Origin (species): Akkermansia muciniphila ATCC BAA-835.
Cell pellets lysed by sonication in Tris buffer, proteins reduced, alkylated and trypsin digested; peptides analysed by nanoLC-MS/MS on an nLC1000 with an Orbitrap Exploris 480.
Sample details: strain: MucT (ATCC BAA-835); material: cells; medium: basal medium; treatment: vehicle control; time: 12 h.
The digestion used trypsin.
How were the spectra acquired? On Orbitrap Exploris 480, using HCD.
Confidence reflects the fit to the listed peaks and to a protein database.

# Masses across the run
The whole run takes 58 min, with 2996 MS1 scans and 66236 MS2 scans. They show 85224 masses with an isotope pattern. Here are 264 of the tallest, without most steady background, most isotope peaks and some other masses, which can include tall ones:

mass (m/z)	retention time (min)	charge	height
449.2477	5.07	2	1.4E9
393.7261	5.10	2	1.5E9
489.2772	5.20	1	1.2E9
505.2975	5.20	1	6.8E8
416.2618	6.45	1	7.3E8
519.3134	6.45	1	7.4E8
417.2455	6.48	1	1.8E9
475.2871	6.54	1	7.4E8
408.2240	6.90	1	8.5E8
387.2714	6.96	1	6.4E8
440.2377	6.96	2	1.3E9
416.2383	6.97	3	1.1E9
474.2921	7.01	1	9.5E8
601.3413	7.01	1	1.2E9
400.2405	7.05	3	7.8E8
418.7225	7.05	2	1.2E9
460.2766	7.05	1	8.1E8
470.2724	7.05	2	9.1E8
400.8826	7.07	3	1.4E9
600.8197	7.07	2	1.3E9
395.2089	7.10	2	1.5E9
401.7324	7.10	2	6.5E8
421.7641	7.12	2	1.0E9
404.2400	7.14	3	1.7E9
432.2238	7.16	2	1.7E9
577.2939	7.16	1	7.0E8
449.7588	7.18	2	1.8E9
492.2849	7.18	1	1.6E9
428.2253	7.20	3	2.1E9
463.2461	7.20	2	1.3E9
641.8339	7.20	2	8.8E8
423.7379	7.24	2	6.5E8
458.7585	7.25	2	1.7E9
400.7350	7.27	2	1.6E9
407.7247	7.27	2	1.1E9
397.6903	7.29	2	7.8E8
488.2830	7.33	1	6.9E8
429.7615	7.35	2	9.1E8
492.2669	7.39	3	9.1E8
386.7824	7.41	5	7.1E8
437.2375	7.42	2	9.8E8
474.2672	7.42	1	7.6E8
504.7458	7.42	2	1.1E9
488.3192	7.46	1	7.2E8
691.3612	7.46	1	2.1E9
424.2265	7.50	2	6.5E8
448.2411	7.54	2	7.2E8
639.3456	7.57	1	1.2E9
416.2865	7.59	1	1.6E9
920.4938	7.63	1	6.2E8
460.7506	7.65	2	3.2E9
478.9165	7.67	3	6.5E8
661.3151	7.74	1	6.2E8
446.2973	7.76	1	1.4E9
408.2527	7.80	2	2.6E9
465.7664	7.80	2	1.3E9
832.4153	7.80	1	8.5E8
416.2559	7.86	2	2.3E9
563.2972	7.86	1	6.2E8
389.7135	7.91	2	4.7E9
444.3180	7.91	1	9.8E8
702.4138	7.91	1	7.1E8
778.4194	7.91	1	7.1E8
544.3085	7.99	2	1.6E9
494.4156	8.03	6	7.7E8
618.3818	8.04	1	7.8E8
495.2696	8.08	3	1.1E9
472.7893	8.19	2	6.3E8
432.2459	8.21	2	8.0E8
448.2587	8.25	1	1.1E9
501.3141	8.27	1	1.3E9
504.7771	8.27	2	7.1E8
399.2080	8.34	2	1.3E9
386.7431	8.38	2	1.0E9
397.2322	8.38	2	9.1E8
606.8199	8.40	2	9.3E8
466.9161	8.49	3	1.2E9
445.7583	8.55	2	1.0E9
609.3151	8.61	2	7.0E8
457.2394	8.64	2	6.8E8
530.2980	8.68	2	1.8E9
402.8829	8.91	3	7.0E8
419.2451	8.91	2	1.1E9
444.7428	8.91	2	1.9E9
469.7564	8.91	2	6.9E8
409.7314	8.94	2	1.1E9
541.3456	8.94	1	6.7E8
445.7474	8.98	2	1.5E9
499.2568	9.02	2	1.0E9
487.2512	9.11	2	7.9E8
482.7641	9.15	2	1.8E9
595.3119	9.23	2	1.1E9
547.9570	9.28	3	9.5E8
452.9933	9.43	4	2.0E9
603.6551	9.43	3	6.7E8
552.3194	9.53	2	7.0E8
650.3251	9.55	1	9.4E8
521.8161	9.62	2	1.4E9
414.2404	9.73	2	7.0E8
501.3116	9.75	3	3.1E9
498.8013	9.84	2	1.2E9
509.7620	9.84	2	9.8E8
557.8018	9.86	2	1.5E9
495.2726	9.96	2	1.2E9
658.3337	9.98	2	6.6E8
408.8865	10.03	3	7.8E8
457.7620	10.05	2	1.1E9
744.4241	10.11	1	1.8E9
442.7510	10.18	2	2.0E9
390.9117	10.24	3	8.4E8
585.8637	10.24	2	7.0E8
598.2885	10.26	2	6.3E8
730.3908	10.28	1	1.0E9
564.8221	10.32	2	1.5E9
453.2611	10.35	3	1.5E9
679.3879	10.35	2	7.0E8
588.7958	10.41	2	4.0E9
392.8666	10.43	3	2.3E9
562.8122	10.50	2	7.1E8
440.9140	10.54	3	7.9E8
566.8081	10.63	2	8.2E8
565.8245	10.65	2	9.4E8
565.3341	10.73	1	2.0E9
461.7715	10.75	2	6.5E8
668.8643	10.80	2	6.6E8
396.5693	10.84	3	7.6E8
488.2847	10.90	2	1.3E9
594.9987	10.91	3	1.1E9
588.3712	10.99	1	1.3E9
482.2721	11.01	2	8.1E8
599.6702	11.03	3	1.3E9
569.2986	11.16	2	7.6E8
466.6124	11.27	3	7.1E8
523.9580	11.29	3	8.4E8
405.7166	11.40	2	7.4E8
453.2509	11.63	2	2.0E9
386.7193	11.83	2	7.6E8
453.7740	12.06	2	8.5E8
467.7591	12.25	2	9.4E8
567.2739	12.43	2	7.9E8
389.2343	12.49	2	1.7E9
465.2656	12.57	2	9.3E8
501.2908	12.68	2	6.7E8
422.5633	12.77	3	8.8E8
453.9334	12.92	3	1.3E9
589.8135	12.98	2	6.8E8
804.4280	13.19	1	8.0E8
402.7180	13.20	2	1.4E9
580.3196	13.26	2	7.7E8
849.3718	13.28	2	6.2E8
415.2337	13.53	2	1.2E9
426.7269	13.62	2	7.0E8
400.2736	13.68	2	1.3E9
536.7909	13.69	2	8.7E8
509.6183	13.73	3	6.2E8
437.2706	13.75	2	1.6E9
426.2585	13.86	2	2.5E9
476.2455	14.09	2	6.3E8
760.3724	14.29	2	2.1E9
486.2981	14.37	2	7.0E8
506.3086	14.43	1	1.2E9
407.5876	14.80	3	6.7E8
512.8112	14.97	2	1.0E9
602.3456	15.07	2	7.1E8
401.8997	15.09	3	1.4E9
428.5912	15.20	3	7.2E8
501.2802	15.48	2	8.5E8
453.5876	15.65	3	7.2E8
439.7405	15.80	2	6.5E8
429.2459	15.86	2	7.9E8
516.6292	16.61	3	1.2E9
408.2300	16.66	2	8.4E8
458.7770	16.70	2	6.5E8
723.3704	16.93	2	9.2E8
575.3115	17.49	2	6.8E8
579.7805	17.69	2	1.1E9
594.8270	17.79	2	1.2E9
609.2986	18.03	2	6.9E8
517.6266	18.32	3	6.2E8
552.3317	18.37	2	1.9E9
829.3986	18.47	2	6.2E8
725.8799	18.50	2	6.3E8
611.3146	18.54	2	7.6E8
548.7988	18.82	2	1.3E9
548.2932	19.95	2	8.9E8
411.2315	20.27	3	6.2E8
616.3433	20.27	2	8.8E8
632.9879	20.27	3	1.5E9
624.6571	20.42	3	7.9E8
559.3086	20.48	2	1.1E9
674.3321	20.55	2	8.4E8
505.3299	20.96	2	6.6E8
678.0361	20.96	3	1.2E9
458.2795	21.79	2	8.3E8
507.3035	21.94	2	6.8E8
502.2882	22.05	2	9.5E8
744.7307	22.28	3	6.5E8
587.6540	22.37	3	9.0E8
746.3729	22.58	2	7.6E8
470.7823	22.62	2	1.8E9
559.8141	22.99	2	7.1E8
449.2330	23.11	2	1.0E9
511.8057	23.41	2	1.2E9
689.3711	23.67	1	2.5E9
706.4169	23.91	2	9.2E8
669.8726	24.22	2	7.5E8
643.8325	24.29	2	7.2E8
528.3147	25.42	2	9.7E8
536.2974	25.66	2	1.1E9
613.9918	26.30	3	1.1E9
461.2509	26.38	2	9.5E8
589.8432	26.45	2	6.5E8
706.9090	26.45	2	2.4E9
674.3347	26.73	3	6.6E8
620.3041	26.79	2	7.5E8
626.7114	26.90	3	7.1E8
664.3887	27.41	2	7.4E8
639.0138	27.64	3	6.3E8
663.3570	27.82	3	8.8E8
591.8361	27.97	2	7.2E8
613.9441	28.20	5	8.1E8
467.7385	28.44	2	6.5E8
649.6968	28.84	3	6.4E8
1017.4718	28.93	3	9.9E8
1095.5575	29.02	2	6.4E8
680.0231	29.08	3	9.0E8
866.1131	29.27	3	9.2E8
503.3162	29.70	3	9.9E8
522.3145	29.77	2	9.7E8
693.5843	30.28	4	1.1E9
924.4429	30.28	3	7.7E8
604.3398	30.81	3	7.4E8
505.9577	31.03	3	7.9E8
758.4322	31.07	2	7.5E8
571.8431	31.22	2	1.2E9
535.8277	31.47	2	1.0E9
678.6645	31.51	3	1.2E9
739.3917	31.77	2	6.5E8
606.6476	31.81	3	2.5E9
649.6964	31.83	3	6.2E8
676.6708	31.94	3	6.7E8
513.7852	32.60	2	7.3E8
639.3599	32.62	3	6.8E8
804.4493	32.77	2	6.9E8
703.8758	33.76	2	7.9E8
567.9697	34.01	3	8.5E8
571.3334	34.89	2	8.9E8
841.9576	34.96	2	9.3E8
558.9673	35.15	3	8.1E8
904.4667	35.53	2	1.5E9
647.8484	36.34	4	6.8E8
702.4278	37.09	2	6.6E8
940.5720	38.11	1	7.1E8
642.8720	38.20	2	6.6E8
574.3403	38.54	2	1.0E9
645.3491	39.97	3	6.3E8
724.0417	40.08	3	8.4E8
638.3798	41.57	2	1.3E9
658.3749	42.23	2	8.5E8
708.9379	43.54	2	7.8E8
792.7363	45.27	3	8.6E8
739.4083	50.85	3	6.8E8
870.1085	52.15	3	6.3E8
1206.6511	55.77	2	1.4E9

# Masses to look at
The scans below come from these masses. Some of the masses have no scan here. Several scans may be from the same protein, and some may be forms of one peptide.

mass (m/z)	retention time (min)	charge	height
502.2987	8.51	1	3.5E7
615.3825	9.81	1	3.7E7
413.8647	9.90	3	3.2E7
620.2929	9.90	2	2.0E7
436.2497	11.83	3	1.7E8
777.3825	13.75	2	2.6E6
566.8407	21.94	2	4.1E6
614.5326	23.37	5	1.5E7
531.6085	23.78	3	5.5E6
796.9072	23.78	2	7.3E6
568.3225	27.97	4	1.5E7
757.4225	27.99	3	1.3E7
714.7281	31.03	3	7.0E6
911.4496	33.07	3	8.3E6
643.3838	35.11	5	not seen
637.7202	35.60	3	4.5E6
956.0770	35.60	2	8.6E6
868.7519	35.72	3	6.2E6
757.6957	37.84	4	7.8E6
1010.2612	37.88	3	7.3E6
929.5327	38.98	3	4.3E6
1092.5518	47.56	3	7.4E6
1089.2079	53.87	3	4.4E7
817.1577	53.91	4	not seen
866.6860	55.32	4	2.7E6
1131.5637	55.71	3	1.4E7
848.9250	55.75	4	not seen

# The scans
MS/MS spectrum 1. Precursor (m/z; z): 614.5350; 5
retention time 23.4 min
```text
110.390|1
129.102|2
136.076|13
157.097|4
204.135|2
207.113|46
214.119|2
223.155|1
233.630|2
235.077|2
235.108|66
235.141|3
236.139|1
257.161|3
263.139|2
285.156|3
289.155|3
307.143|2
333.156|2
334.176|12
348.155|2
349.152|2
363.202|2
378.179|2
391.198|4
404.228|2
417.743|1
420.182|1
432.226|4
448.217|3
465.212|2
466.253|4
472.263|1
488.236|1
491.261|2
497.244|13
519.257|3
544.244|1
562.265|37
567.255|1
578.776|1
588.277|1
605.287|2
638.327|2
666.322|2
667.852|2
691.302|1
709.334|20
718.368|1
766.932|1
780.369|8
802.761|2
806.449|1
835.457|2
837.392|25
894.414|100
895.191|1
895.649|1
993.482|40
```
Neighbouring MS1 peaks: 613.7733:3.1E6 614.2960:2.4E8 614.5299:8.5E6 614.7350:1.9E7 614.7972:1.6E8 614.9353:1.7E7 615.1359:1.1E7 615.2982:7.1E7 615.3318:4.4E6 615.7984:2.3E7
Interpreted peaks: 466.253 is y(4)+; 233.630 is y(4)++; 806.449 is y(8)+; 472.263 is y(9)++ +H; 667.852 is y(12)++ +YLD; 718.368 is y(13)++ +T; 802.761 is y(21)+++; 766.932 is b(13)++; 835.457 is b(22)+++; 223.155 is a(2)+; 136.076 is immonium Y
Top candidate: HIKNAVLLREETQTTYLDHGLAVPHGR, good, 90%
Protein: Putative PTS IIA-like nitrogen-regulatory protein PtsN (Amuc_2048, B2UP87)
Likely co-fragmented peptide: AYVGGAFPSACGK, 2+, precursor 614.30. Ions: 204.135 is y(2)+; 235.108 is b(2)+; 307.143 is y(3)+; 334.176 is b(3)+; 378.179 is y(4)+; 391.198 is b(4)+; 448.217 is b(5)+; 465.212 is y(5)+; 519.257 is b(6)+; 562.265 is y(6)+; 666.322 is b(7)+; 709.334 is y(7)+; 780.369 is y(8)+; 837.392 is y(9)+; 894.414 is y(10)+; 993.482 is y(11)+

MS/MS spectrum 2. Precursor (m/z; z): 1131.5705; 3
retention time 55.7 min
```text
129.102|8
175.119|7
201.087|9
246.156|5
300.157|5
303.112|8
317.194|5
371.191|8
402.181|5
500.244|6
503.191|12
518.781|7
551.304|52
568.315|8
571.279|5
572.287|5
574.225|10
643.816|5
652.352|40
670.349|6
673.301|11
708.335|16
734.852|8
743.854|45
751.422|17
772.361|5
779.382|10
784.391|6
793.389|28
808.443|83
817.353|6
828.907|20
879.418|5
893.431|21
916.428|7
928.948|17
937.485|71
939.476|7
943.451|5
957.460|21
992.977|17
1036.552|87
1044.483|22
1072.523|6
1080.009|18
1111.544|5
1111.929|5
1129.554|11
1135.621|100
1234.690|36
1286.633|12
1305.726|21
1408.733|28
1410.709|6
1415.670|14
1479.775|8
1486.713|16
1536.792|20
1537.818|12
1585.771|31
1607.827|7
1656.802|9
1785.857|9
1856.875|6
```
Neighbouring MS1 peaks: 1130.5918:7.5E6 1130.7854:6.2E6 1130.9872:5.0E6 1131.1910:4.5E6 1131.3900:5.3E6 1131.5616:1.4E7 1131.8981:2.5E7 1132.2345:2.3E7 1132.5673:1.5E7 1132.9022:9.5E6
Interpreted peaks: 175.119 is y(1)+ +R; 246.156 is y(2)+ +A; 317.194 is y(3)+ +A; 551.304 is y(5)+ +PH; 652.352 is y(6)+ +T; 751.422 is y(7)+ +V; 808.443 is y(8)+ +G; 937.485 is y(9)+ +E; 1036.552 is y(10)+ +V; 518.781 is y(10)++; 1135.621 is y(11)+ +V; 568.315 is y(11)++; 1234.690 is y(12)+ +V; 1305.726 is y(13)+ +A; 1408.733 is y(14)+ +C; 1479.775 is y(15)+ +A; 1536.792 is y(16)+ +G; 1607.827 is y(17)+ +A; 817.353 is b(8)+; 916.428 is b(9)+ +V; 1072.523 is b(10)+ +R; 1286.633 is b(12)+ +DV; 643.816 is b(12)++; 1415.670 is b(13)+ +E; 708.335 is b(13)++; 1486.713 is b(14)+ +A; 743.854 is b(14)++; 1585.771 is b(15)+ +V; 793.389 is b(15)++; 1656.802 is b(16)+ +A; 828.907 is b(16)++; 1785.857 is b(17)+ +E; 893.431 is b(17)++; 1856.875 is b(18)+ +A; 928.948 is b(18)++; 957.460 is b(19)++ +G; 992.977 is b(20)++ +A; 1044.483 is b(21)++ +C; 1080.009 is b(22)++ +A; 734.852 is b(14)-H2O++; 784.391 is b(15)-H2O++; 201.087 is int(AE); 300.157 is int(VEA); 303.112 is int(AGAC); 371.191 is int(EAVA); 500.244 is int(RDVE)
Top candidate: SSAEEEALVRDVEAVAEAGACAVVVEGVTPHAAR, firm, 99%
Protein: 3-methyl-2-oxobutanoate hydroxymethyltransferase (panB, B2UME9)

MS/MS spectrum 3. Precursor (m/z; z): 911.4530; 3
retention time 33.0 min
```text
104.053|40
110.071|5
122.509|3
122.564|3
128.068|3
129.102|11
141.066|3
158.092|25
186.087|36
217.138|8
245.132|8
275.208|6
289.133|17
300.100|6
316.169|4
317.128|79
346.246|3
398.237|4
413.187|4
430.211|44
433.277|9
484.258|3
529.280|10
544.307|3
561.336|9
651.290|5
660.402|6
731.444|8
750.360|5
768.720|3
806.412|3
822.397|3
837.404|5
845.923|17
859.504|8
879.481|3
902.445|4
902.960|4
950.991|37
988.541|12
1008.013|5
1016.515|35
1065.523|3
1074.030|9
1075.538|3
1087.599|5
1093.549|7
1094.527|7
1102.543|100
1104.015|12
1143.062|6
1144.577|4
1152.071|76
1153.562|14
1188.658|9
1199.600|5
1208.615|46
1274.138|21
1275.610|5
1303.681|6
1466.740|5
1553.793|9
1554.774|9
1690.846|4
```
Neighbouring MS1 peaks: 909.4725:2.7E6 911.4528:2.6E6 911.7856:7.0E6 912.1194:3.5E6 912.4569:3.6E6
Interpreted peaks: 275.208 is y(2)+ +KK; 346.246 is y(3)+ +A; 433.277 is y(4)+ +S; 561.336 is y(5)+ +Q; 660.402 is y(6)+ +V; 731.444 is y(7)+ +A; 859.504 is y(8)+ +Q; 988.541 is y(9)+ +E; 1087.599 is y(10)+ +V; 544.307 is y(10)++; 1188.658 is y(11)+ +T; 1303.681 is y(12)+ +D; 1466.740 is y(13)+ +Y; 1553.793 is y(14)+ +S; 1690.846 is y(15)+ +H; 845.923 is y(15)++; 950.991 is y(17)++ +PI; 1016.515 is y(18)++ +M; 1074.030 is y(19)++ +D; 1102.543 is y(20)++ +G; 1152.071 is y(21)++ +V; 1208.615 is y(22)++ +L; 1274.138 is y(23)++ +M; 186.087 is b(2)+ +NA; 317.128 is b(3)+ +M; 430.211 is b(4)+ +L; 529.280 is b(5)+ +V; 129.102 is y(1)-H2O+; 837.404 is y(15)-NH3++; 1008.013 is y(18)-NH3++; 1065.523 is y(19)-NH3++; 1093.549 is y(20)-H2O++; 1143.062 is y(21)-H2O++; 1199.600 is y(22)-H2O++; 300.100 is b(3)-NH3+; 413.187 is b(4)-NH3+; 158.092 is a(2)+; 289.133 is a(3)+; 217.138 is int(ML-CO); 245.132 is int(ML); 316.169 is int(AML); 104.053 is immonium M; 110.071 is immonium H
Top candidate: NAMLVGDMPIHSYDTVEQAVQSAKK, firm, 99%
Protein: 3-methyl-2-oxobutanoate hydroxymethyltransferase (panB, B2UME9)

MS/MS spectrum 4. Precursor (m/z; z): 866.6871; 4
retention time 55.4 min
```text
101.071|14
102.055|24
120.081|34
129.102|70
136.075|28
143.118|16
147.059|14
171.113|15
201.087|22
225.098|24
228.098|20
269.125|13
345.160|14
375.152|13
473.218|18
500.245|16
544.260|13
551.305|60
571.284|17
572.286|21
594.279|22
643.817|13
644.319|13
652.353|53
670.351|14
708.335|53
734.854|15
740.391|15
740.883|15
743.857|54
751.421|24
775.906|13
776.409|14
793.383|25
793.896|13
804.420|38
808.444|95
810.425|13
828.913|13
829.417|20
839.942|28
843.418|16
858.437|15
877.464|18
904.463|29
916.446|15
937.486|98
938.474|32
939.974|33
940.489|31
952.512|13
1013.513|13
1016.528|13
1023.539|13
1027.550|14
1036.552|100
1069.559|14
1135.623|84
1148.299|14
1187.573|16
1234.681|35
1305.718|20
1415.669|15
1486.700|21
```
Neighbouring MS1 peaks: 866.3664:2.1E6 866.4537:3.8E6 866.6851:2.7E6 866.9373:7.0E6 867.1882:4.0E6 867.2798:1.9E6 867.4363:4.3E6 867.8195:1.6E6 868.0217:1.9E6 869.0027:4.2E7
Against scan 2, the neutral mass is about 71.03 Da heavier. Shared peaks include that scan's y(6)+, y(7)+, y(8)+, y(9)+, y(10)+, y(11)+, y(12)+ and y(13)+.
Interpreted peaks: 551.305 is y(5)+; 652.353 is y(6)+ +T; 751.421 is y(7)+ +V; 808.444 is y(8)+ +G; 937.486 is y(9)+ +E; 1036.552 is y(10)+ +V; 1135.623 is y(11)+ +V; 1234.681 is y(12)+ +V; 1305.718 is y(13)+ +A; 740.391 is y(14)++ +C[Propionamide]; 775.906 is y(15)++ +A; 804.420 is y(16)++ +G; 839.942 is y(17)++ +A; 904.463 is y(18)++ +E; 939.974 is y(19)++ +A; 375.152 is b(4)+; 1187.573 is b(11)+; 594.279 is b(11)++; 643.817 is b(12)++ +V; 1415.669 is b(13)+ +E; 708.335 is b(13)++; 1486.700 is b(14)+ +A; 743.857 is b(14)++; 793.383 is b(15)++ +V; 828.913 is b(16)++ +A; 1016.528 is y(21)-NH3++; 228.098 is b(3)-H2O+; 734.854 is b(14)-H2O++; 143.118 is int(AV-CO); 171.113 is int(AV); 201.087 is int(AE); 345.160 is int(C[Propionamide]AV); 500.245 is int(RDVE); 102.055 is immonium E; 644.319 is b(12)++ iso1; 776.409 is y(15)++ iso1; 829.417 is b(16)++ iso1
Top candidate: SSAEEEALVRDVEAVAEAGAC[Propionamide]AVVVEGVTPHAAR, good, 90%
Protein: 3-methyl-2-oxobutanoate hydroxymethyltransferase (panB, B2UME9)

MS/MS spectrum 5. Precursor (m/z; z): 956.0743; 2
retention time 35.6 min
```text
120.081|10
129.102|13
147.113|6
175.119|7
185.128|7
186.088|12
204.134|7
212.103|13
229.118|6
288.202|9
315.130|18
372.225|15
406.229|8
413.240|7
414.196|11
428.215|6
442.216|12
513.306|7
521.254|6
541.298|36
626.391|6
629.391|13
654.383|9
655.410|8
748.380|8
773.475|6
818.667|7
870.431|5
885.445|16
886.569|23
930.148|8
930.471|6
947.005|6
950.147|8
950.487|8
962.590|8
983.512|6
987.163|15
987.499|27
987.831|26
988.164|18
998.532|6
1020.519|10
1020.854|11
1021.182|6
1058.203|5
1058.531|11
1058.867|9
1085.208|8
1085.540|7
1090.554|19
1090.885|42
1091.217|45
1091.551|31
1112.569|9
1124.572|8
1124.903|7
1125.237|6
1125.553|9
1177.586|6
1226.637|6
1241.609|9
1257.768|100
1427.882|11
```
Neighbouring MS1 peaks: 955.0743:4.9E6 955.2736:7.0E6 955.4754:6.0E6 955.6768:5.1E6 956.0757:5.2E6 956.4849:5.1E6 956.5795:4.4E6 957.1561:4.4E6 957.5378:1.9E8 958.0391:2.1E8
Interpreted peaks: 147.113 is y(1)+ +K; 372.225 is y(3)+ +PQ; 655.410 is y(6)+ +GLL; 1257.768 is y(12)+; 629.391 is y(12)++; 1427.882 is y(14)+ +GI; 185.128 is b(2)+ +AI; 413.240 is b(4)+ +VE; 541.298 is b(6)+ +AG; 654.383 is b(7)+ +I; 129.102 is y(1)-H2O+; 513.306 is a(6)+; 626.391 is a(7)+
Top candidate: AIVEAGIPVVGHIGLLPQK, firm, 99%
Protein: 3-methyl-2-oxobutanoate hydroxymethyltransferase (panB, B2UME9)

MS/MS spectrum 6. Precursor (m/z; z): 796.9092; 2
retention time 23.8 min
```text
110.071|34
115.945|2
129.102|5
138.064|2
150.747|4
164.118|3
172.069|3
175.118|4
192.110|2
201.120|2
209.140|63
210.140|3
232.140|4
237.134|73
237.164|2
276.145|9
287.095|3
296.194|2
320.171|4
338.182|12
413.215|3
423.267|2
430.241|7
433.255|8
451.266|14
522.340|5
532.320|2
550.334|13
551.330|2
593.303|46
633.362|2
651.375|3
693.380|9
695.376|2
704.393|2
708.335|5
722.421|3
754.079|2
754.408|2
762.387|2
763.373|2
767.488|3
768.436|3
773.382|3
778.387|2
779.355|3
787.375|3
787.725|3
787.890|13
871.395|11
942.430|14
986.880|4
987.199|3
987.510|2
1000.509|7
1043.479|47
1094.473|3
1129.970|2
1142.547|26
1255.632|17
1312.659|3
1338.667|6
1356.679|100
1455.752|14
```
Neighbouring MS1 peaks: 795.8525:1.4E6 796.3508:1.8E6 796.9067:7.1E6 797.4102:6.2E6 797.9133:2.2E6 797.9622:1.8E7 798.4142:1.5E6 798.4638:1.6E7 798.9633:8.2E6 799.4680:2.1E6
Interpreted peaks: 175.118 is y(1)+ +R; 232.140 is y(2)+ +G; 430.241 is y(4)+ +PT; 593.303 is y(5)+ +Y; 708.335 is y(6)+ +D; 871.395 is y(7)+ +Y; 942.430 is y(8)+ +A; 1043.479 is y(9)+ +T; 1142.547 is y(10)+ +V; 1255.632 is y(11)+ +L; 1356.679 is y(12)+ +T; 1455.752 is y(13)+ +V; 237.134 is b(2)+ +HV; 338.182 is b(3)+ +T; 451.266 is b(4)+ +L; 550.334 is b(5)+ +V; 722.421 is b(7)+ +TA; 1000.509 is b(9)+ +YD; 413.215 is y(4)-NH3+; 1338.667 is y(12)-H2O+; 320.171 is b(3)-H2O+; 433.255 is b(4)-H2O+; 532.320 is b(5)-H2O+; 209.140 is a(2)+; 522.340 is a(5)+; 110.071 is immonium H
Top candidate: HVTLVTAYDYPTGR, firm, 99%
Protein: 3-methyl-2-oxobutanoate hydroxymethyltransferase (panB, B2UME9)

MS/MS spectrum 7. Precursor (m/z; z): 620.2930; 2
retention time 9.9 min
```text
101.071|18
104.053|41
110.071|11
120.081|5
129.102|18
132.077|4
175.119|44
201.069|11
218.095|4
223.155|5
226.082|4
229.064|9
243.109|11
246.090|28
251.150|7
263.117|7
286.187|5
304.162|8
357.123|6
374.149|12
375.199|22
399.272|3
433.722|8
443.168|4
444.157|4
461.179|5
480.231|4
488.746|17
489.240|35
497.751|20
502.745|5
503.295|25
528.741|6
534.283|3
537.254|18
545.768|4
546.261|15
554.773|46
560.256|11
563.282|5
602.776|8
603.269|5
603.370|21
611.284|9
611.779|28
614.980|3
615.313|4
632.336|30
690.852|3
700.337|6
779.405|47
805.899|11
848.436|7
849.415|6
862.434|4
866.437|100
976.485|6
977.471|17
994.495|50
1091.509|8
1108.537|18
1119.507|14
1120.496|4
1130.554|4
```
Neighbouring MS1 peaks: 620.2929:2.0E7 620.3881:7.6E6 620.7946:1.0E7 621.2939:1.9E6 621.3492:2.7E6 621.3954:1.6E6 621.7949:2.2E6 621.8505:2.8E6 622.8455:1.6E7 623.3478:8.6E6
Interpreted peaks: 175.119 is y(1)+ +R; 304.162 is y(2)+ +E; 375.199 is y(3)+ +A; 503.295 is y(4)+ +K; 632.336 is y(5)+ +E; 779.405 is y(6)+ +F; 866.437 is y(7)+ +S; 433.722 is y(7)++; 994.495 is y(8)+ +Q; 497.751 is y(8)++; 1108.537 is y(9)+ +N; 554.773 is y(9)++; 246.090 is b(2)+ +MN; 374.149 is b(3)+ +Q; 461.179 is b(4)+ +S; 615.313 is y(5)-NH3+; 849.415 is y(7)-NH3+; 976.485 is y(8)-H2O+; 977.471 is y(8)-NH3+; 488.746 is y(8)-H2O++; 489.240 is y(8)-NH3++; 1091.509 is y(9)-NH3+; 545.768 is y(9)-H2O++; 546.261 is y(9)-NH3++; 229.064 is b(2)-NH3+; 357.123 is b(3)-NH3+; 443.168 is b(4)-H2O+; 444.157 is b(4)-NH3+; 218.095 is a(2)+; 611.284 is p-H2O++; 611.779 is p-NH3++; 243.109 is int(NQ); 101.071 is immonium Q; 104.053 is immonium M; 120.081 is immonium F
Top candidate: MNQSFEKAER, firm, 99%
Protein: 3-methyl-2-oxobutanoate hydroxymethyltransferase (panB, B2UME9)

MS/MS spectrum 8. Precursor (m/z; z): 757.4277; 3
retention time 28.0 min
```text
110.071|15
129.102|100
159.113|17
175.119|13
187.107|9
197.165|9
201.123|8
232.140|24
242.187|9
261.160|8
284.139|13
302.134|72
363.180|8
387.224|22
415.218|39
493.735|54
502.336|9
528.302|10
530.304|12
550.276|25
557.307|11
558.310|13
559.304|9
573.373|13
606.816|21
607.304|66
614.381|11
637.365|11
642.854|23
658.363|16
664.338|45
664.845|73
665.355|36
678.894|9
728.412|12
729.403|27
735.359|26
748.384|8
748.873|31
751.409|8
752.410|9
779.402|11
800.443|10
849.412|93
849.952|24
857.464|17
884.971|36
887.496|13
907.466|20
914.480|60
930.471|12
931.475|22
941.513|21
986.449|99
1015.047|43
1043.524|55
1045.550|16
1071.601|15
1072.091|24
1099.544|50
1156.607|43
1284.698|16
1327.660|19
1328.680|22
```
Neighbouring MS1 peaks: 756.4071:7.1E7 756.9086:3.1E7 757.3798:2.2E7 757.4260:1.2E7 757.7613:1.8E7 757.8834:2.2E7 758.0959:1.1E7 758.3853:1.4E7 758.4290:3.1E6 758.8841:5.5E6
Interpreted peaks: 175.119 is y(1)+ +R; 530.304 is y(5)+; 658.363 is y(6)+ +Q; 729.403 is y(7)+ +A; 800.443 is y(8)+ +A; 857.464 is y(9)+ +G; 914.480 is y(10)+ +G; 1043.524 is y(11)+ +E; 1156.607 is y(12)+ +L; 1284.698 is y(13)+ +K; 642.854 is y(13)++; 884.971 is y(19)++; 941.513 is y(20)++ +L; 1015.047 is y(21)++ +F; 1071.601 is y(22)++ +L; 242.187 is b(2)+ +KL; 502.336 is b(4)+ +FL; 573.373 is b(5)+ +A; 887.496 is b(9)+; 614.381 is b(12)++ +VKL; 678.894 is b(13)++ +E
Top candidate: KLFLAGADAVKLEGGAAQAGNIR, firm, 99%
Protein: 3-methyl-2-oxobutanoate hydroxymethyltransferase (panB, B2UME9)
Likely co-fragmented peptide: SVDILHNQPFMGR, 2+, precursor 757.38. Ions: 187.107 is b(2)+; 232.140 is y(2)+; 302.134 is b(3)+; 363.180 is y(3)+; 415.218 is b(4)+; 528.302 is b(5)+; 607.304 is y(5)+; 735.359 is y(6)+; 779.402 is b(7)+; 907.466 is b(8)+; 1099.544 is y(9)+; 1327.660 is y(11)+

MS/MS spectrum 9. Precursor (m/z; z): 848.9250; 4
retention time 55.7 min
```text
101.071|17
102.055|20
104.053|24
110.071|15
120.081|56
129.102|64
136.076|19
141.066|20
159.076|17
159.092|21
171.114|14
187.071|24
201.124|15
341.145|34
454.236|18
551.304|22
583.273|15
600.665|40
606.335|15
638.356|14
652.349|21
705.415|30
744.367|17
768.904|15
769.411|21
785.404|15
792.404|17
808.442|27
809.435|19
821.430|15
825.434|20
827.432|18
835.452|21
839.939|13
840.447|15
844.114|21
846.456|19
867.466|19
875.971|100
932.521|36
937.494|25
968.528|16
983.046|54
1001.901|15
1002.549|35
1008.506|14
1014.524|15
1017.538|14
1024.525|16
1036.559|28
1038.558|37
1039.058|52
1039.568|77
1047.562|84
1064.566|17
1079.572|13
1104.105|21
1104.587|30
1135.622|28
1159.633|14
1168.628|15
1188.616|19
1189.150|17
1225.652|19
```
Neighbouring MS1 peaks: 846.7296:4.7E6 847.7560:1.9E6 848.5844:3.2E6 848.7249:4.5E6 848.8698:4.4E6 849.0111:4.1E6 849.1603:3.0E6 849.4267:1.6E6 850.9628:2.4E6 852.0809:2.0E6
The same neutral mass as scan 2, at another charge and at about the same time. The peaks in common include that scan's y(5)+, y(6)+, y(8)+, y(9)+, y(10)+ and y(11)+.
Interpreted peaks: 551.304 is y(5)+; 652.349 is y(6)+ +T; 808.442 is y(8)+ +GV; 937.494 is y(9)+ +E; 1036.559 is y(10)+ +V; 1135.622 is y(11)+ +V; 768.904 is y(16)++; 102.055 is immonium E; 110.071 is immonium H; 769.411 is y(16)++ iso1
Top candidate: SSAEEEALVRDVEAVAEAGACAVVVEGVTPHAAR, tentative, 60%; or other, tentative, 40%
Protein: 3-methyl-2-oxobutanoate hydroxymethyltransferase (panB, B2UME9), if the peptide is right

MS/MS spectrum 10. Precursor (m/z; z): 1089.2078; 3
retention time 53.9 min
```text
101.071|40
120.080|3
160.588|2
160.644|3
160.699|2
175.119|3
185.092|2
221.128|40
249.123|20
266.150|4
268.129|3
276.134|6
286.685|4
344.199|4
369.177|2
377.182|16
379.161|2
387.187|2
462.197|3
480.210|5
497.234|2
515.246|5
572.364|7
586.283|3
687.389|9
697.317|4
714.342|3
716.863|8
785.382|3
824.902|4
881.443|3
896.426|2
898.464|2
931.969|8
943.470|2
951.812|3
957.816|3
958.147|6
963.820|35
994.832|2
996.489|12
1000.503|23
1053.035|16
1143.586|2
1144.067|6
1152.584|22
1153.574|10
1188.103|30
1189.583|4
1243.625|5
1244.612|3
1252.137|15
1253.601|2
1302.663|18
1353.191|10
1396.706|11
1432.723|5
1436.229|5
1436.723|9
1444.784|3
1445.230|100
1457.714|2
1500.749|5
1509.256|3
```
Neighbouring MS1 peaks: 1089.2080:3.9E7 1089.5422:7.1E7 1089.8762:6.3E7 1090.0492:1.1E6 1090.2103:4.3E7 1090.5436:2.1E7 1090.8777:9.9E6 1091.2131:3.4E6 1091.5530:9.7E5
Interpreted peaks: 175.119 is y(1)+ +R; 572.364 is y(4)+ +RQL; 286.685 is y(4)++; 687.389 is y(5)+ +D; 344.199 is y(5)++; 1432.723 is y(12)+; 716.863 is y(12)++; 824.902 is y(14)++ +TD; 881.443 is y(15)++ +L; 931.969 is y(16)++ +T; 996.489 is y(17)++ +E; 1053.035 is y(18)++ +L; 1152.584 is y(20)++ +QA; 1188.103 is y(21)++ +A; 1252.137 is y(22)++ +Q; 1302.663 is y(23)++ +T; 1353.191 is y(24)++ +T; 1396.706 is y(25)++ +S; 1445.230 is y(26)++ +P; 963.820 is y(26)+++; 1509.256 is y(27)++ +Q; 249.123 is b(2)+ +TF; 377.182 is b(3)+ +Q; 785.382 is y(6)-NH3+; 898.464 is y(7)-NH3+; 1143.586 is y(20)-H2O++; 1144.067 is y(20)-NH3++; 1243.625 is y(22)-NH3++; 1436.229 is y(26)-H2O++; 1436.723 is y(26)-NH3++; 1500.749 is y(27)-NH3++; 221.128 is a(2)+; 185.092 is int(PS); 276.134 is int(FQ); 387.187 is int(PSTT); 515.246 is int(PSTTQ); 586.283 is int(PSTTQA); 101.071 is immonium Q; 120.080 is immonium F
Top candidate: TFQPSTTQAQALETLTDSMAEVLDDRQLR, firm, 99%
Protein: Putative PTS IIA-like nitrogen-regulatory protein PtsN (Amuc_2048, B2UP87)

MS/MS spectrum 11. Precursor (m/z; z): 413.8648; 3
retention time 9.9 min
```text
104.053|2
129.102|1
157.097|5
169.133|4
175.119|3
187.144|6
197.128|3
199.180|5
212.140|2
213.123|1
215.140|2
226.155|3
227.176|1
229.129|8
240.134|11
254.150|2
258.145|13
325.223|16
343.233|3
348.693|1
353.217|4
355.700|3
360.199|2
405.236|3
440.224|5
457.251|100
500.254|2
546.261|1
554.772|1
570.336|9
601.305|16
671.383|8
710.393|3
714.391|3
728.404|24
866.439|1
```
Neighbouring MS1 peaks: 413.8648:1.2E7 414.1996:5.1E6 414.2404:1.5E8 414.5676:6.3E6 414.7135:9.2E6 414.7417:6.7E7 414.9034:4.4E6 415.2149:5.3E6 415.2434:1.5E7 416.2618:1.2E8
Same neutral mass as scan 7, in a different charge state and at about the same time. The peaks in common include that scan's y(1)+, y(7)+ and y(9)++.
Interpreted peaks: 175.119 is y(1)+ +R; 866.439 is y(7)+; 554.772 is y(9)++ +NQ; 546.261 is y(9)-NH3++; 104.053 is immonium M
Top candidate: MNQSFEKAER, good, 90%
Protein: 3-methyl-2-oxobutanoate hydroxymethyltransferase (panB, B2UME9)
Likely co-fragmented peptide: VGTIPANR, 2+, precursor 414.24. Ions: 157.097 is b(2)+; 258.145 is b(3)+; 360.199 is y(3)+; 457.251 is y(4)+; 570.336 is y(5)+; 671.383 is y(6)+; 728.404 is y(7)+

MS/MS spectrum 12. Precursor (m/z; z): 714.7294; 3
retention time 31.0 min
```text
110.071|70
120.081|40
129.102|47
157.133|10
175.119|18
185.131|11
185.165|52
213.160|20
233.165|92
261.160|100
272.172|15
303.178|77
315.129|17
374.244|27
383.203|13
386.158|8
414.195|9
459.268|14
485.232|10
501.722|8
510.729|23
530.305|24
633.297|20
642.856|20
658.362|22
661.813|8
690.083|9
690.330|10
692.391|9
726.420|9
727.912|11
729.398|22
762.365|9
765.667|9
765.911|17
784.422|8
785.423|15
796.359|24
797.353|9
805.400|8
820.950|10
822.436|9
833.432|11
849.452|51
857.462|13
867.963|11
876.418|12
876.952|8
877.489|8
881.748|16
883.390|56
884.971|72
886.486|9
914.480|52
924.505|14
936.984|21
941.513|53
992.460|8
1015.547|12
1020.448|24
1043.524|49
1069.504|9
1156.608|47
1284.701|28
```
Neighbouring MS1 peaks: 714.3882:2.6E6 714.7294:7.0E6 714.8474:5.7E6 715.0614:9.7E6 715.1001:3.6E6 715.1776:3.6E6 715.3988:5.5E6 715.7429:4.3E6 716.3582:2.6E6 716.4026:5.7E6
Relative to scan 8, this peptide measures about 128.09 Da lighter. The peaks in common include scan 8's y(9)+, y(10)+, y(11)+, y(12)+, y(13)+, y(13)++, y(19)++ and y(20)++. Shifted by that mass: scan 8's b(4)+ to 374.244 (b(3)+ here).
Interpreted peaks: 175.119 is y(1)+ +R; 459.268 is y(4)+ +GNI; 530.305 is y(5)+ +A; 658.362 is y(6)+ +Q; 729.398 is y(7)+ +A; 857.462 is y(9)+ +GA; 914.480 is y(10)+ +G; 1043.524 is y(11)+ +E; 1156.608 is y(12)+ +L; 1284.701 is y(13)+ +K; 642.856 is y(13)++; 692.391 is y(14)++ +V; 727.912 is y(15)++ +A; 785.423 is y(16)++ +D; 849.452 is y(18)++ +GA; 884.971 is y(19)++ +A; 941.513 is y(20)++ +L; 261.160 is b(2)+ +LF; 374.244 is b(3)+ +L; 233.165 is a(2)+; 157.133 is int(LA-CO); 185.131 is int(LA); 315.129 is int(AGAD); 120.081 is immonium F
Top candidate: LFLAGADAVKLEGGAAQAGNIR, firm, 99%
Protein: 3-methyl-2-oxobutanoate hydroxymethyltransferase (panB, B2UME9)

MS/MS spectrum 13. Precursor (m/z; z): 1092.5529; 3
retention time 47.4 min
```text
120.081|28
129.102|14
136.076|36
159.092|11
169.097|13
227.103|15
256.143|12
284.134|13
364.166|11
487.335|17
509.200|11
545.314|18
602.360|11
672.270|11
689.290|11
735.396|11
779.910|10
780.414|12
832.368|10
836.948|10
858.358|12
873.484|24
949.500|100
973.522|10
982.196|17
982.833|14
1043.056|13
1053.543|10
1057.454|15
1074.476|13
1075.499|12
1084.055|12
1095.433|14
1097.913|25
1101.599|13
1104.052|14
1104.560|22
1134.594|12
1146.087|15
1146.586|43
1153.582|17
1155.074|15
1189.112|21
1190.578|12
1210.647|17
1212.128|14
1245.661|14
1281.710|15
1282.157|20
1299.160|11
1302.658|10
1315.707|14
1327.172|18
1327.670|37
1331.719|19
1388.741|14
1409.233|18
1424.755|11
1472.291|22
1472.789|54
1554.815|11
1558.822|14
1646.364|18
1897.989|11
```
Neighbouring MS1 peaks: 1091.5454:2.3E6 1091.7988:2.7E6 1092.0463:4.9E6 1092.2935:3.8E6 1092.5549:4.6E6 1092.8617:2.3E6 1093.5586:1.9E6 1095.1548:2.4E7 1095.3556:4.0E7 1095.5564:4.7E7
Interpreted peaks: no assignments
Top candidate: none found

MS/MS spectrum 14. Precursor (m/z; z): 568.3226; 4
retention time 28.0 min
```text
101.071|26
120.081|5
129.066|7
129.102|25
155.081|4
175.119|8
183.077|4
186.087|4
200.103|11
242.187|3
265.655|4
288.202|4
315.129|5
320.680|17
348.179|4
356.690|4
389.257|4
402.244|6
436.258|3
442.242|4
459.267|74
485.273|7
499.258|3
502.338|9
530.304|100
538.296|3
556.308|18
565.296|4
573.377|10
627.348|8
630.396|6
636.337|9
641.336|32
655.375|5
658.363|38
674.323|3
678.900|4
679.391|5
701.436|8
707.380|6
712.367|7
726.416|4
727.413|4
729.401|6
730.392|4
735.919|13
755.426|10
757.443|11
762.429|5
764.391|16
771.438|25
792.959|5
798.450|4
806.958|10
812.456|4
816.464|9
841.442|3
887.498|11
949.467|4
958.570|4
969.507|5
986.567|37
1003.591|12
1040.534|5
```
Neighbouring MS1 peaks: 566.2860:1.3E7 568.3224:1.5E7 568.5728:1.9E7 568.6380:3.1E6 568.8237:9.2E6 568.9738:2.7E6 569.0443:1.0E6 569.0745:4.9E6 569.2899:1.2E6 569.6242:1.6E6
Same neutral mass as scan 8, at another charge and at about the same time. Shared peaks include scan 8's b(4)+, b(5)+, b(9)+, b(13)++, y(1)+, y(5)+, y(6)+ and y(7)+.
Interpreted peaks: 175.119 is y(1)+ +R; 288.202 is y(2)+ +I; 402.244 is y(3)+ +N; 459.267 is y(4)+ +G; 530.304 is y(5)+ +A; 265.655 is y(5)++; 658.363 is y(6)+ +Q; 729.401 is y(7)+ +A; 242.187 is b(2)+ +KL; 389.257 is b(3)+ +F; 502.338 is b(4)+ +L; 573.377 is b(5)+ +A; 630.396 is b(6)+ +G; 701.436 is b(7)+ +A; 816.464 is b(8)+ +D; 887.498 is b(9)+ +A; 986.567 is b(10)+ +V; 678.900 is b(13)++ +KLE; 735.919 is b(15)++ +GG; 771.438 is b(16)++ +A; 806.958 is b(17)++ +A; 442.242 is y(4)-NH3+; 641.336 is y(6)-NH3+; 712.367 is y(7)-NH3+; 356.690 is y(7)-NH3++; 798.450 is b(8)-H2O+; 485.273 is b(10)-NH3++; 727.413 is b(15)-NH3++; 762.429 is b(16)-H2O++; 958.570 is a(10)+; 129.066 is int(AG); 186.087 is int(GGA); 200.103 is int(AQ); 315.129 is int(AGAD); 101.071 is immonium Q; 120.081 is immonium F
Top candidate: KLFLAGADAVKLEGGAAQAGNIR, firm, 99%
Protein: 3-methyl-2-oxobutanoate hydroxymethyltransferase (panB, B2UME9)

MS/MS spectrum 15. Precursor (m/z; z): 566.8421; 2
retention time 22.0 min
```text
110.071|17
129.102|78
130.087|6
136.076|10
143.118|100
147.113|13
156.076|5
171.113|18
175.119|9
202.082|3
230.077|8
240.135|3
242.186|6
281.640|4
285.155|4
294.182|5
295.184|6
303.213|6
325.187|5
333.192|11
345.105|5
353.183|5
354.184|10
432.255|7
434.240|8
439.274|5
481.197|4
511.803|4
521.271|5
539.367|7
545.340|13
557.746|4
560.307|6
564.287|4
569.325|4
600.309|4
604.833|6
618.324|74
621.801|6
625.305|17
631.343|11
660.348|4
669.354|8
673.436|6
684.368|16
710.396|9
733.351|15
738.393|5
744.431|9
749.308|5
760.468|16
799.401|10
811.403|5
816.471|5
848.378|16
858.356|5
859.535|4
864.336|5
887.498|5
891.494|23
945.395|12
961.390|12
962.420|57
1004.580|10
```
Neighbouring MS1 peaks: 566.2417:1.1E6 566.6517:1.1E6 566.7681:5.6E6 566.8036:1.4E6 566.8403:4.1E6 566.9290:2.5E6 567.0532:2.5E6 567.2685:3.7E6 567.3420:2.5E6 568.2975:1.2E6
Compared with scan 14, the neutral mass is about 1137.59 Da lighter. Recurring here: scan 14's b(2)+, b(8)+ and b(9)+.
Interpreted peaks: 147.113 is y(1)+ +K; 560.307 is y(6)+; 631.343 is y(7)+ +A; 744.431 is y(8)+ +L; 891.494 is y(9)+ +F; 1004.580 is y(10)+ +L; 242.186 is b(2)+ +KL; 816.471 is b(8)+; 887.498 is b(9)+ +A; 129.102 is y(1)-H2O+; 130.087 is y(1)-NH3+
Top candidate: KLFLAGADAVK, good, 90%
Protein: 3-methyl-2-oxobutanoate hydroxymethyltransferase (panB, B2UME9)
Likely co-fragmented peptide: GINDDPSTWK, 2+, precursor 566.77. Ions: 171.113 is b(2)+; 285.155 is b(3)+; 333.192 is y(2)+; 434.240 is y(3)+; 521.271 is y(4)+; 618.324 is y(5)+; 733.351 is y(6)+; 848.378 is y(7)+; 962.420 is y(8)+

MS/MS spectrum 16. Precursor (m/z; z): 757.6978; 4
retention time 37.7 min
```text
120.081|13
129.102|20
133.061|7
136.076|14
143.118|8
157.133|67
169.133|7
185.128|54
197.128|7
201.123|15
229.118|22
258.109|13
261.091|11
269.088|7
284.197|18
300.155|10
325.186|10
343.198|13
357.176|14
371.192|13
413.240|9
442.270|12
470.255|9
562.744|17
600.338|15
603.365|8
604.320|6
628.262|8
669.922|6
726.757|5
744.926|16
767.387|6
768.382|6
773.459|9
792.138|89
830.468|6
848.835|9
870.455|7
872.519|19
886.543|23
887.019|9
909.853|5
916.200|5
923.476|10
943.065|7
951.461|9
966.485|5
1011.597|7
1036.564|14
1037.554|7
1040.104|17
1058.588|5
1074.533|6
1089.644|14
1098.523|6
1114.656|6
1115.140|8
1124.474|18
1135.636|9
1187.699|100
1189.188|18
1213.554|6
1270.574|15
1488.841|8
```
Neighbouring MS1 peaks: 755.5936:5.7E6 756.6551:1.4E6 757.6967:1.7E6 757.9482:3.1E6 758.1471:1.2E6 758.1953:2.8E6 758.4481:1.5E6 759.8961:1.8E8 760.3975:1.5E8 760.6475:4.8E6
Compared with scan 5, the neutral mass is about 1116.63 Da heavier. Recurring here: that scan's b(2)+ and b(4)+. Shifted by that mass, divided by the ion's charge: that scan's y(3)+ to 1488.841 (y(13)+ here), y(12)++ to 1187.699 (y(22)++ here).
Interpreted peaks: 923.476 is y(8)+; 1036.564 is y(9)+ +L; 1135.636 is y(10)+ +V; 1488.841 is y(13)+ +PQK; 744.926 is y(13)++; 943.065 is y(17)++; 1011.597 is y(18)++ +H; 1040.104 is y(19)++ +G; 1089.644 is y(20)++ +V; 726.757 is y(20)+++; 1187.699 is y(22)++ +PV; 792.138 is y(22)+++; 848.835 is y(24)+++ +GI; 872.519 is y(25)+++ +A; 185.128 is b(2)+ +AI; 284.197 is b(3)+ +V; 413.240 is b(4)+ +E; 129.102 is y(1)-H2O+; 157.133 is a(2)+; 169.133 is int(PV-CO); 197.128 is int(PV); 201.123 is int(VE-CO); 229.118 is int(VE); 258.109 is int(EAG); 300.155 is int(VEA); 357.176 is int(VEAG); 371.192 is int(EAGI); 603.365 is int(PVVGHI); 136.076 is immonium Y
Top candidate: AIVEAGIPVVGHIGLLPQKVLEEGGYKIK, good, 90%
Protein: 3-methyl-2-oxobutanoate hydroxymethyltransferase (panB, B2UME9)
Likely co-fragmented peptide: FFREEELFDGLN, 2+, precursor 758.36. Ions: 133.061 is y(1)+; 951.461 is b(7)+; 1098.523 is b(8)+; 1213.554 is b(9)+; 1270.574 is b(10)+

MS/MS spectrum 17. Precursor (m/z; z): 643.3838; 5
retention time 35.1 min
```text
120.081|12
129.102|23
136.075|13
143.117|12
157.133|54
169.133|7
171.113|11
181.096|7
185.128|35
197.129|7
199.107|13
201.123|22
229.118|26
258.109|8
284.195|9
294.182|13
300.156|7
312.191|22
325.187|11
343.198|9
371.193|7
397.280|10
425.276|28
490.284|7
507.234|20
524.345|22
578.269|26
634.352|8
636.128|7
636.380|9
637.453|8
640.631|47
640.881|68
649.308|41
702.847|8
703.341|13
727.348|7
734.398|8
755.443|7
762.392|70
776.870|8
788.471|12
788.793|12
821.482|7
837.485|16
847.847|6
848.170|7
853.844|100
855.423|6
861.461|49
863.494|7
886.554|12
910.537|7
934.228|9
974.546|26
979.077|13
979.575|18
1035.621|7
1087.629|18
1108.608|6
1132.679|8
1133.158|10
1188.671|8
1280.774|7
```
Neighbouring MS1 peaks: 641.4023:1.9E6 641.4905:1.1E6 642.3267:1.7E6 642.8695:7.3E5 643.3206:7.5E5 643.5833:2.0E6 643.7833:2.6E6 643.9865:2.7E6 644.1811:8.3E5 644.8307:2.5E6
Relative to scan 16, this peptide measures about 185.12 Da heavier. The peaks in common include scan 16's b(2)+ and b(3)+. Shifted by that mass, divided by the ion's charge: scan 16's y(8)+ to 1108.608 (y(10)+ here), y(13)++ to 837.485 (y(15)++ here), y(17)++ to 1035.621 (y(19)++ here), y(19)++ to 1132.679 (y(21)++ here), y(22)+++ to 853.844 (y(24)+++ here).
Interpreted peaks: 979.575 is y(9)+; 490.284 is y(9)++; 1108.608 is y(10)+ +E; 837.485 is y(15)++; 979.077 is y(18)++ +GLL; 1035.621 is y(19)++ +I; 1132.679 is y(21)++ +GH; 755.443 is y(21)+++; 821.482 is y(23)+++ +VV; 853.844 is y(24)+++ +P; 910.537 is y(26)+++ +GI; 934.228 is y(27)+++ +A; 185.128 is b(2)+ +AI; 284.195 is b(3)+ +V; 788.471 is b(23)+++; 129.102 is y(1)-H2O+; 636.380 is b(7)-H2O+; 157.133 is a(2)+; 258.109 is int(EAG); 300.156 is int(VEA); 371.193 is int(EAGI); 397.280 is int(IGLL); 136.075 is immonium Y
Top candidate: AIVEAGIPVVGHIGLLPQKVLEEGGYKIKGK, good, 90%
Protein: 3-methyl-2-oxobutanoate hydroxymethyltransferase (panB, B2UME9)

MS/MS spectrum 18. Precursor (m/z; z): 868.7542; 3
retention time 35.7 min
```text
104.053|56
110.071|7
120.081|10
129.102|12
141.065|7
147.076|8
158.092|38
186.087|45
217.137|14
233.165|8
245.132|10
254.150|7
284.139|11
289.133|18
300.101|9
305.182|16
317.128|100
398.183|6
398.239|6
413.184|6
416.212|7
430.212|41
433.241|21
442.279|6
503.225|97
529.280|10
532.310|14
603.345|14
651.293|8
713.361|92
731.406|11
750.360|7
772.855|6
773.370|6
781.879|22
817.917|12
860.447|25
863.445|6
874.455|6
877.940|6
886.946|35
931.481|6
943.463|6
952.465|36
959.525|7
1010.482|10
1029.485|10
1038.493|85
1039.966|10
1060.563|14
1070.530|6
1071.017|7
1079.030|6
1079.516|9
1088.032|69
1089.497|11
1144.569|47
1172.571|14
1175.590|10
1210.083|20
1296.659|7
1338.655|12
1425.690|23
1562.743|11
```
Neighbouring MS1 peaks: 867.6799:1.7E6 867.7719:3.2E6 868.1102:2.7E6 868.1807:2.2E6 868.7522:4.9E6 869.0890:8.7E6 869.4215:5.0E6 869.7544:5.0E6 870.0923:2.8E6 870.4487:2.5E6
Relative to scan 3, the neutral mass is about 128.10 Da lighter. Recurring here: that scan's b(2)+, b(3)+, b(4)+ and b(5)+. Moved by the same mass: that scan's y(4)+ to 305.182 (y(3)+ here), y(5)+ to 433.241 (y(4)+ here), y(6)+ to 532.310 (y(5)+ here), y(7)+ to 603.345 (y(6)+ here), y(8)+ to 731.406 (y(7)+ here).
Interpreted peaks: 305.182 is y(3)+ +SAK; 433.241 is y(4)+ +Q; 532.310 is y(5)+ +V; 603.345 is y(6)+ +A; 731.406 is y(7)+ +Q; 860.447 is y(8)+ +E; 959.525 is y(9)+ +V; 1060.563 is y(10)+ +T; 1175.590 is y(11)+ +D; 1338.655 is y(12)+ +Y; 1425.690 is y(13)+ +S; 1562.743 is y(14)+ +H; 781.879 is y(14)++; 886.946 is y(16)++ +PI; 952.465 is y(17)++ +M; 1038.493 is y(19)++ +GD; 1088.032 is y(20)++ +V; 1144.569 is y(21)++ +L; 1210.083 is y(22)++ +M; 186.087 is b(2)+ +NA; 317.128 is b(3)+ +M; 430.212 is b(4)+ +L; 529.280 is b(5)+ +V; 772.855 is b(14)++; 129.102 is y(1)-H2O+; 416.212 is y(4)-NH3+; 773.370 is y(14)-NH3++; 877.940 is y(16)-H2O++; 943.463 is y(17)-H2O++; 1029.485 is y(19)-H2O++; 1079.516 is y(20)-NH3++; 300.101 is b(3)-NH3+; 413.184 is b(4)-NH3+; 158.092 is a(2)+; 289.133 is a(3)+; 217.137 is int(ML-CO); 245.132 is int(ML); 104.053 is immonium M; 110.071 is immonium H
Top candidate: NAMLVGDMPIHSYDTVEQAVQSAK, firm, 99%
Protein: 3-methyl-2-oxobutanoate hydroxymethyltransferase (panB, B2UME9)

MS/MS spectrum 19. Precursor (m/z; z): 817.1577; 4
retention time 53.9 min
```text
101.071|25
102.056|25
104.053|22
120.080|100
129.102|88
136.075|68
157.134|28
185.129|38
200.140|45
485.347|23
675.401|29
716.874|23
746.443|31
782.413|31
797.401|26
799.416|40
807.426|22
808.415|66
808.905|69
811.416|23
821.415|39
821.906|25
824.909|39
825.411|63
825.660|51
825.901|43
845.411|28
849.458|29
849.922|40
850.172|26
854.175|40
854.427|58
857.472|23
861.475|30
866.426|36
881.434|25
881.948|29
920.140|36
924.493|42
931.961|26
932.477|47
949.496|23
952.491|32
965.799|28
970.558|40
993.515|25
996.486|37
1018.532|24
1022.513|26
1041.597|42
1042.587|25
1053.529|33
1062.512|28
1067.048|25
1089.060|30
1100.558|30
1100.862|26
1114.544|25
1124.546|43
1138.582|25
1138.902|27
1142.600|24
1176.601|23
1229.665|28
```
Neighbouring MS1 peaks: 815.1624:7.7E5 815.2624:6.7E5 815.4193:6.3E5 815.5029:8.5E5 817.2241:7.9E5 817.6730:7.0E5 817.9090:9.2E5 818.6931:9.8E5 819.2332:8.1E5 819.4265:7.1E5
Same neutral mass as scan 10, at another charge and at about the same time. Shared peaks include that scan's y(12)++, y(14)++, y(15)++, y(16)++ and y(17)++.
Interpreted peaks: 716.874 is y(12)++; 824.909 is y(14)++ +TD; 881.434 is y(15)++ +L; 931.961 is y(16)++ +T; 996.486 is y(17)++ +E; 101.071 is immonium Q; 102.056 is immonium E; 104.053 is immonium M; 120.080 is immonium F; 825.411 is y(14)++ iso1
Top candidate: TFQPSTTQAQALETLTDSMAEVLDDRQLR, tentative, 60%; or other, tentative, 40%
Protein: Putative PTS IIA-like nitrogen-regulatory protein PtsN (Amuc_2048, B2UP87), if the peptide is right

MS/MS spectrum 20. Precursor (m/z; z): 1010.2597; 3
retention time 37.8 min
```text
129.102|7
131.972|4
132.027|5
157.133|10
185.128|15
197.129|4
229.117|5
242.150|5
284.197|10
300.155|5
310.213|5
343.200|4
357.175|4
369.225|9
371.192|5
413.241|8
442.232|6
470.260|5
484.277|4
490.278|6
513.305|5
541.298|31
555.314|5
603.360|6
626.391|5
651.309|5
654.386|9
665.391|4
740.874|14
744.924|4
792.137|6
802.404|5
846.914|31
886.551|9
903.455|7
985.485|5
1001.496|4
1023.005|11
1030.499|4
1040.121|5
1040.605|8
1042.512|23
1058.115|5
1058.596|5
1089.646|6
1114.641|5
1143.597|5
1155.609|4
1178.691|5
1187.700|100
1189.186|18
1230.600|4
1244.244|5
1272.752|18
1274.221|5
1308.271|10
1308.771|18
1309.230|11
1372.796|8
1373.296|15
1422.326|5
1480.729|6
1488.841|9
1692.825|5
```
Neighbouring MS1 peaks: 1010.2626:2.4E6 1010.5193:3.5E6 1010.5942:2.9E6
Interpreted peaks: 665.391 is y(6)+; 1488.841 is y(13)+; 744.924 is y(13)++; 1040.121 is y(19)++; 1089.646 is y(20)++ +V; 1187.700 is y(22)++ +PV; 1244.244 is y(23)++ +I; 1272.752 is y(24)++ +G; 1308.271 is y(25)++ +A; 1372.796 is y(26)++ +E; 1422.326 is y(27)++ +V; 185.128 is b(2)+ +AI; 284.197 is b(3)+ +V; 413.241 is b(4)+ +E; 484.277 is b(5)+ +A; 541.298 is b(6)+ +G; 654.386 is b(7)+ +I; 129.102 is y(1)-H2O+; 1178.691 is y(22)-H2O++; 157.133 is a(2)+; 513.305 is a(6)+; 626.391 is a(7)+; 197.129 is int(PV); 229.117 is int(VE); 242.150 is int(AGI); 300.155 is int(VEA); 310.213 is int(IPV); 357.175 is int(VEAG); 371.192 is int(EAGI); 490.278 is int(PVVGH); 603.360 is int(PVVGHI); 1308.771 is y(25)++ iso1; 1373.296 is y(26)++ iso1
Top candidate: AIVEAGIPVVGHIGLLPQKVLEEGGYKIK via the M+1 peak, good, 90%
Protein: 3-methyl-2-oxobutanoate hydroxymethyltransferase (panB, B2UME9)

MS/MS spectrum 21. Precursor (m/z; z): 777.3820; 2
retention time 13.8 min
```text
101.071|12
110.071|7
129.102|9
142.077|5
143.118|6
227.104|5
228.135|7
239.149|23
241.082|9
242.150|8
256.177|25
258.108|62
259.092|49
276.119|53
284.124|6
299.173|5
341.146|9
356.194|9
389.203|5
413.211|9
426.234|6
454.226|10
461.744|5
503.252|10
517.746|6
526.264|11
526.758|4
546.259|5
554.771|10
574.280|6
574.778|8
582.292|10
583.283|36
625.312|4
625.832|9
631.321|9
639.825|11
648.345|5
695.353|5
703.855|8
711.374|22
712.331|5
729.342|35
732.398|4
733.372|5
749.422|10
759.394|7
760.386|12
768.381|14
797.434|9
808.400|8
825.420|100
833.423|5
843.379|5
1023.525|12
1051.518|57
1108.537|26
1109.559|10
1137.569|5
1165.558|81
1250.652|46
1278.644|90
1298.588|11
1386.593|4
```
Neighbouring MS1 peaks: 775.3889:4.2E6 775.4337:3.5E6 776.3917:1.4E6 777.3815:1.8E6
Interpreted peaks: no assignments
Top candidate: no peptide assigned

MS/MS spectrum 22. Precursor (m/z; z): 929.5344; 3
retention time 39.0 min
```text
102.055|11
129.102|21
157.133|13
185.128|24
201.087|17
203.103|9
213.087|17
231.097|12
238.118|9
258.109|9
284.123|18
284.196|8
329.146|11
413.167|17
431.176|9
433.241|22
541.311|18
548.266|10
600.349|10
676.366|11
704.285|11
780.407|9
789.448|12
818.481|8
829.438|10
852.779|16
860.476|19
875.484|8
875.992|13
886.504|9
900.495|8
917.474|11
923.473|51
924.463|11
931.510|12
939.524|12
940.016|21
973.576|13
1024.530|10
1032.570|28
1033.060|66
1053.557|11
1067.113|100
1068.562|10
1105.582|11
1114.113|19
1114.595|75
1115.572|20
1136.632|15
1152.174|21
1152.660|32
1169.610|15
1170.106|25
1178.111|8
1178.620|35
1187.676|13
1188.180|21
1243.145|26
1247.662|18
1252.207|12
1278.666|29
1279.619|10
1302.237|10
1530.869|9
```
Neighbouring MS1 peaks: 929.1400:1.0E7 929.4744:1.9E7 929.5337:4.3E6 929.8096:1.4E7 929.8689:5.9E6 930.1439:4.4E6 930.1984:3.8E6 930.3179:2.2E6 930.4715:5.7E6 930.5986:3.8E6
Relative to scan 16, this peptide measures about 241.18 Da lighter. Recurring here: scan 16's b(2)+ and b(3)+. Shifted by that mass, divided by the ion's charge: that scan's y(13)+ to 1247.662 (y(11)+ here), y(22)++ to 1067.113 (y(20)++ here).
Interpreted peaks: 1247.662 is y(11)+; 1530.869 is y(14)+ +GLL; 1067.113 is y(20)++; 1152.174 is y(22)++ +GI; 1187.676 is y(23)++ +A; 1252.207 is y(24)++ +E; 185.128 is b(2)+ +AI; 284.196 is b(3)+ +V; 129.102 is y(1)-H2O+; 157.133 is a(2)+; 102.055 is immonium E; 1188.180 is y(23)++ iso1
Top candidate: AIVEAGIPVVGHIGLLPQKVLEEGGYK, good, 90%
Protein: 3-methyl-2-oxobutanoate hydroxymethyltransferase (panB, B2UME9)
Likely co-fragmented peptide: ETAEQYWQDLEKKYLALKDGTQK, 3+, precursor 929.14. Ions: 231.097 is b(2)+; 431.176 is b(4)+; 433.241 is y(4)+; 548.266 is y(5)+; 676.366 is y(6)+; 789.448 is y(7)+; 973.576 is y(9)+; 1136.632 is y(10)+

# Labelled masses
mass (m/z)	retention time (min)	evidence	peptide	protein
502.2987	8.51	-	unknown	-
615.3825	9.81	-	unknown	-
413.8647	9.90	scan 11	MNQSFEKAER	panB
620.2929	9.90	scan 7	MNQSFEKAER	panB
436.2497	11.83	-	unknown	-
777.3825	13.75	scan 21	unknown	-
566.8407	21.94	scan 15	KLFLAGADAVK	panB
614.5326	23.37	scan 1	HIKNAVLLREETQTTYLDHGLAVPHGR	Putative PTS IIA-like nitrogen-regulatory protein PtsN (B2UP87)
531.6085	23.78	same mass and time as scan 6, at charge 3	HVTLVTAYDYPTGR	panB
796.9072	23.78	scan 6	HVTLVTAYDYPTGR	panB
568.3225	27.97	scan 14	KLFLAGADAVKLEGGAAQAGNIR	panB
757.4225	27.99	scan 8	KLFLAGADAVKLEGGAAQAGNIR	panB
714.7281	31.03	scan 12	LFLAGADAVKLEGGAAQAGNIR	panB
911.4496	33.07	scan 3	NAMLVGDMPIHSYDTVEQAVQSAKK	panB
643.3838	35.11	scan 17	AIVEAGIPVVGHIGLLPQKVLEEGGYKIKGK	panB
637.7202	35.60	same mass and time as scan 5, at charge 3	AIVEAGIPVVGHIGLLPQK	panB
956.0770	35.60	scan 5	AIVEAGIPVVGHIGLLPQK	panB
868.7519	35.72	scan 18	NAMLVGDMPIHSYDTVEQAVQSAK	panB
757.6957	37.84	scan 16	AIVEAGIPVVGHIGLLPQKVLEEGGYKIK	panB
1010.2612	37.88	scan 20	AIVEAGIPVVGHIGLLPQKVLEEGGYKIK via the M+1 peak	panB
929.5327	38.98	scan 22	AIVEAGIPVVGHIGLLPQKVLEEGGYK	panB
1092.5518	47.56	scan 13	unknown	-
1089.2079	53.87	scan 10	TFQPSTTQAQALETLTDSMAEVLDDRQLR	Putative PTS IIA-like nitrogen-regulatory protein PtsN (B2UP87)
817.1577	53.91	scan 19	TFQPSTTQAQALETLTDSMAEVLDDRQLR (uncertain)	Putative PTS IIA-like nitrogen-regulatory protein PtsN (B2UP87), if the peptide is right
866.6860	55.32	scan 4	SSAEEEALVRDVEAVAEAGAC[Propionamide]AVVVEGVTPHAAR	panB
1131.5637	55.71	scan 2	SSAEEEALVRDVEAVAEAGACAVVVEGVTPHAAR	panB
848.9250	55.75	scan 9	SSAEEEALVRDVEAVAEAGACAVVVEGVTPHAAR (uncertain)	panB, if the peptide is right

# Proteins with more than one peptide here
- Scans 1 and 10: 2 peptides of Putative PTS IIA-like nitrogen-regulatory protein PtsN (Amuc_2048, B2UP87). These scans cover residues 21-76 of its 157 residues. Scan 19 may belong here too.
- Scans 2, 3, 4, 5, 6, 7, 8, 11, 12, 14, 15, 16, 17, 18, 20 and 22: 12 peptides of 3-methyl-2-oxobutanoate hydroxymethyltransferase (panB, B2UME9). These scans cover residues 1-10, 19-32 and 79-190 of its 262 residues. Scan 9 may belong here too.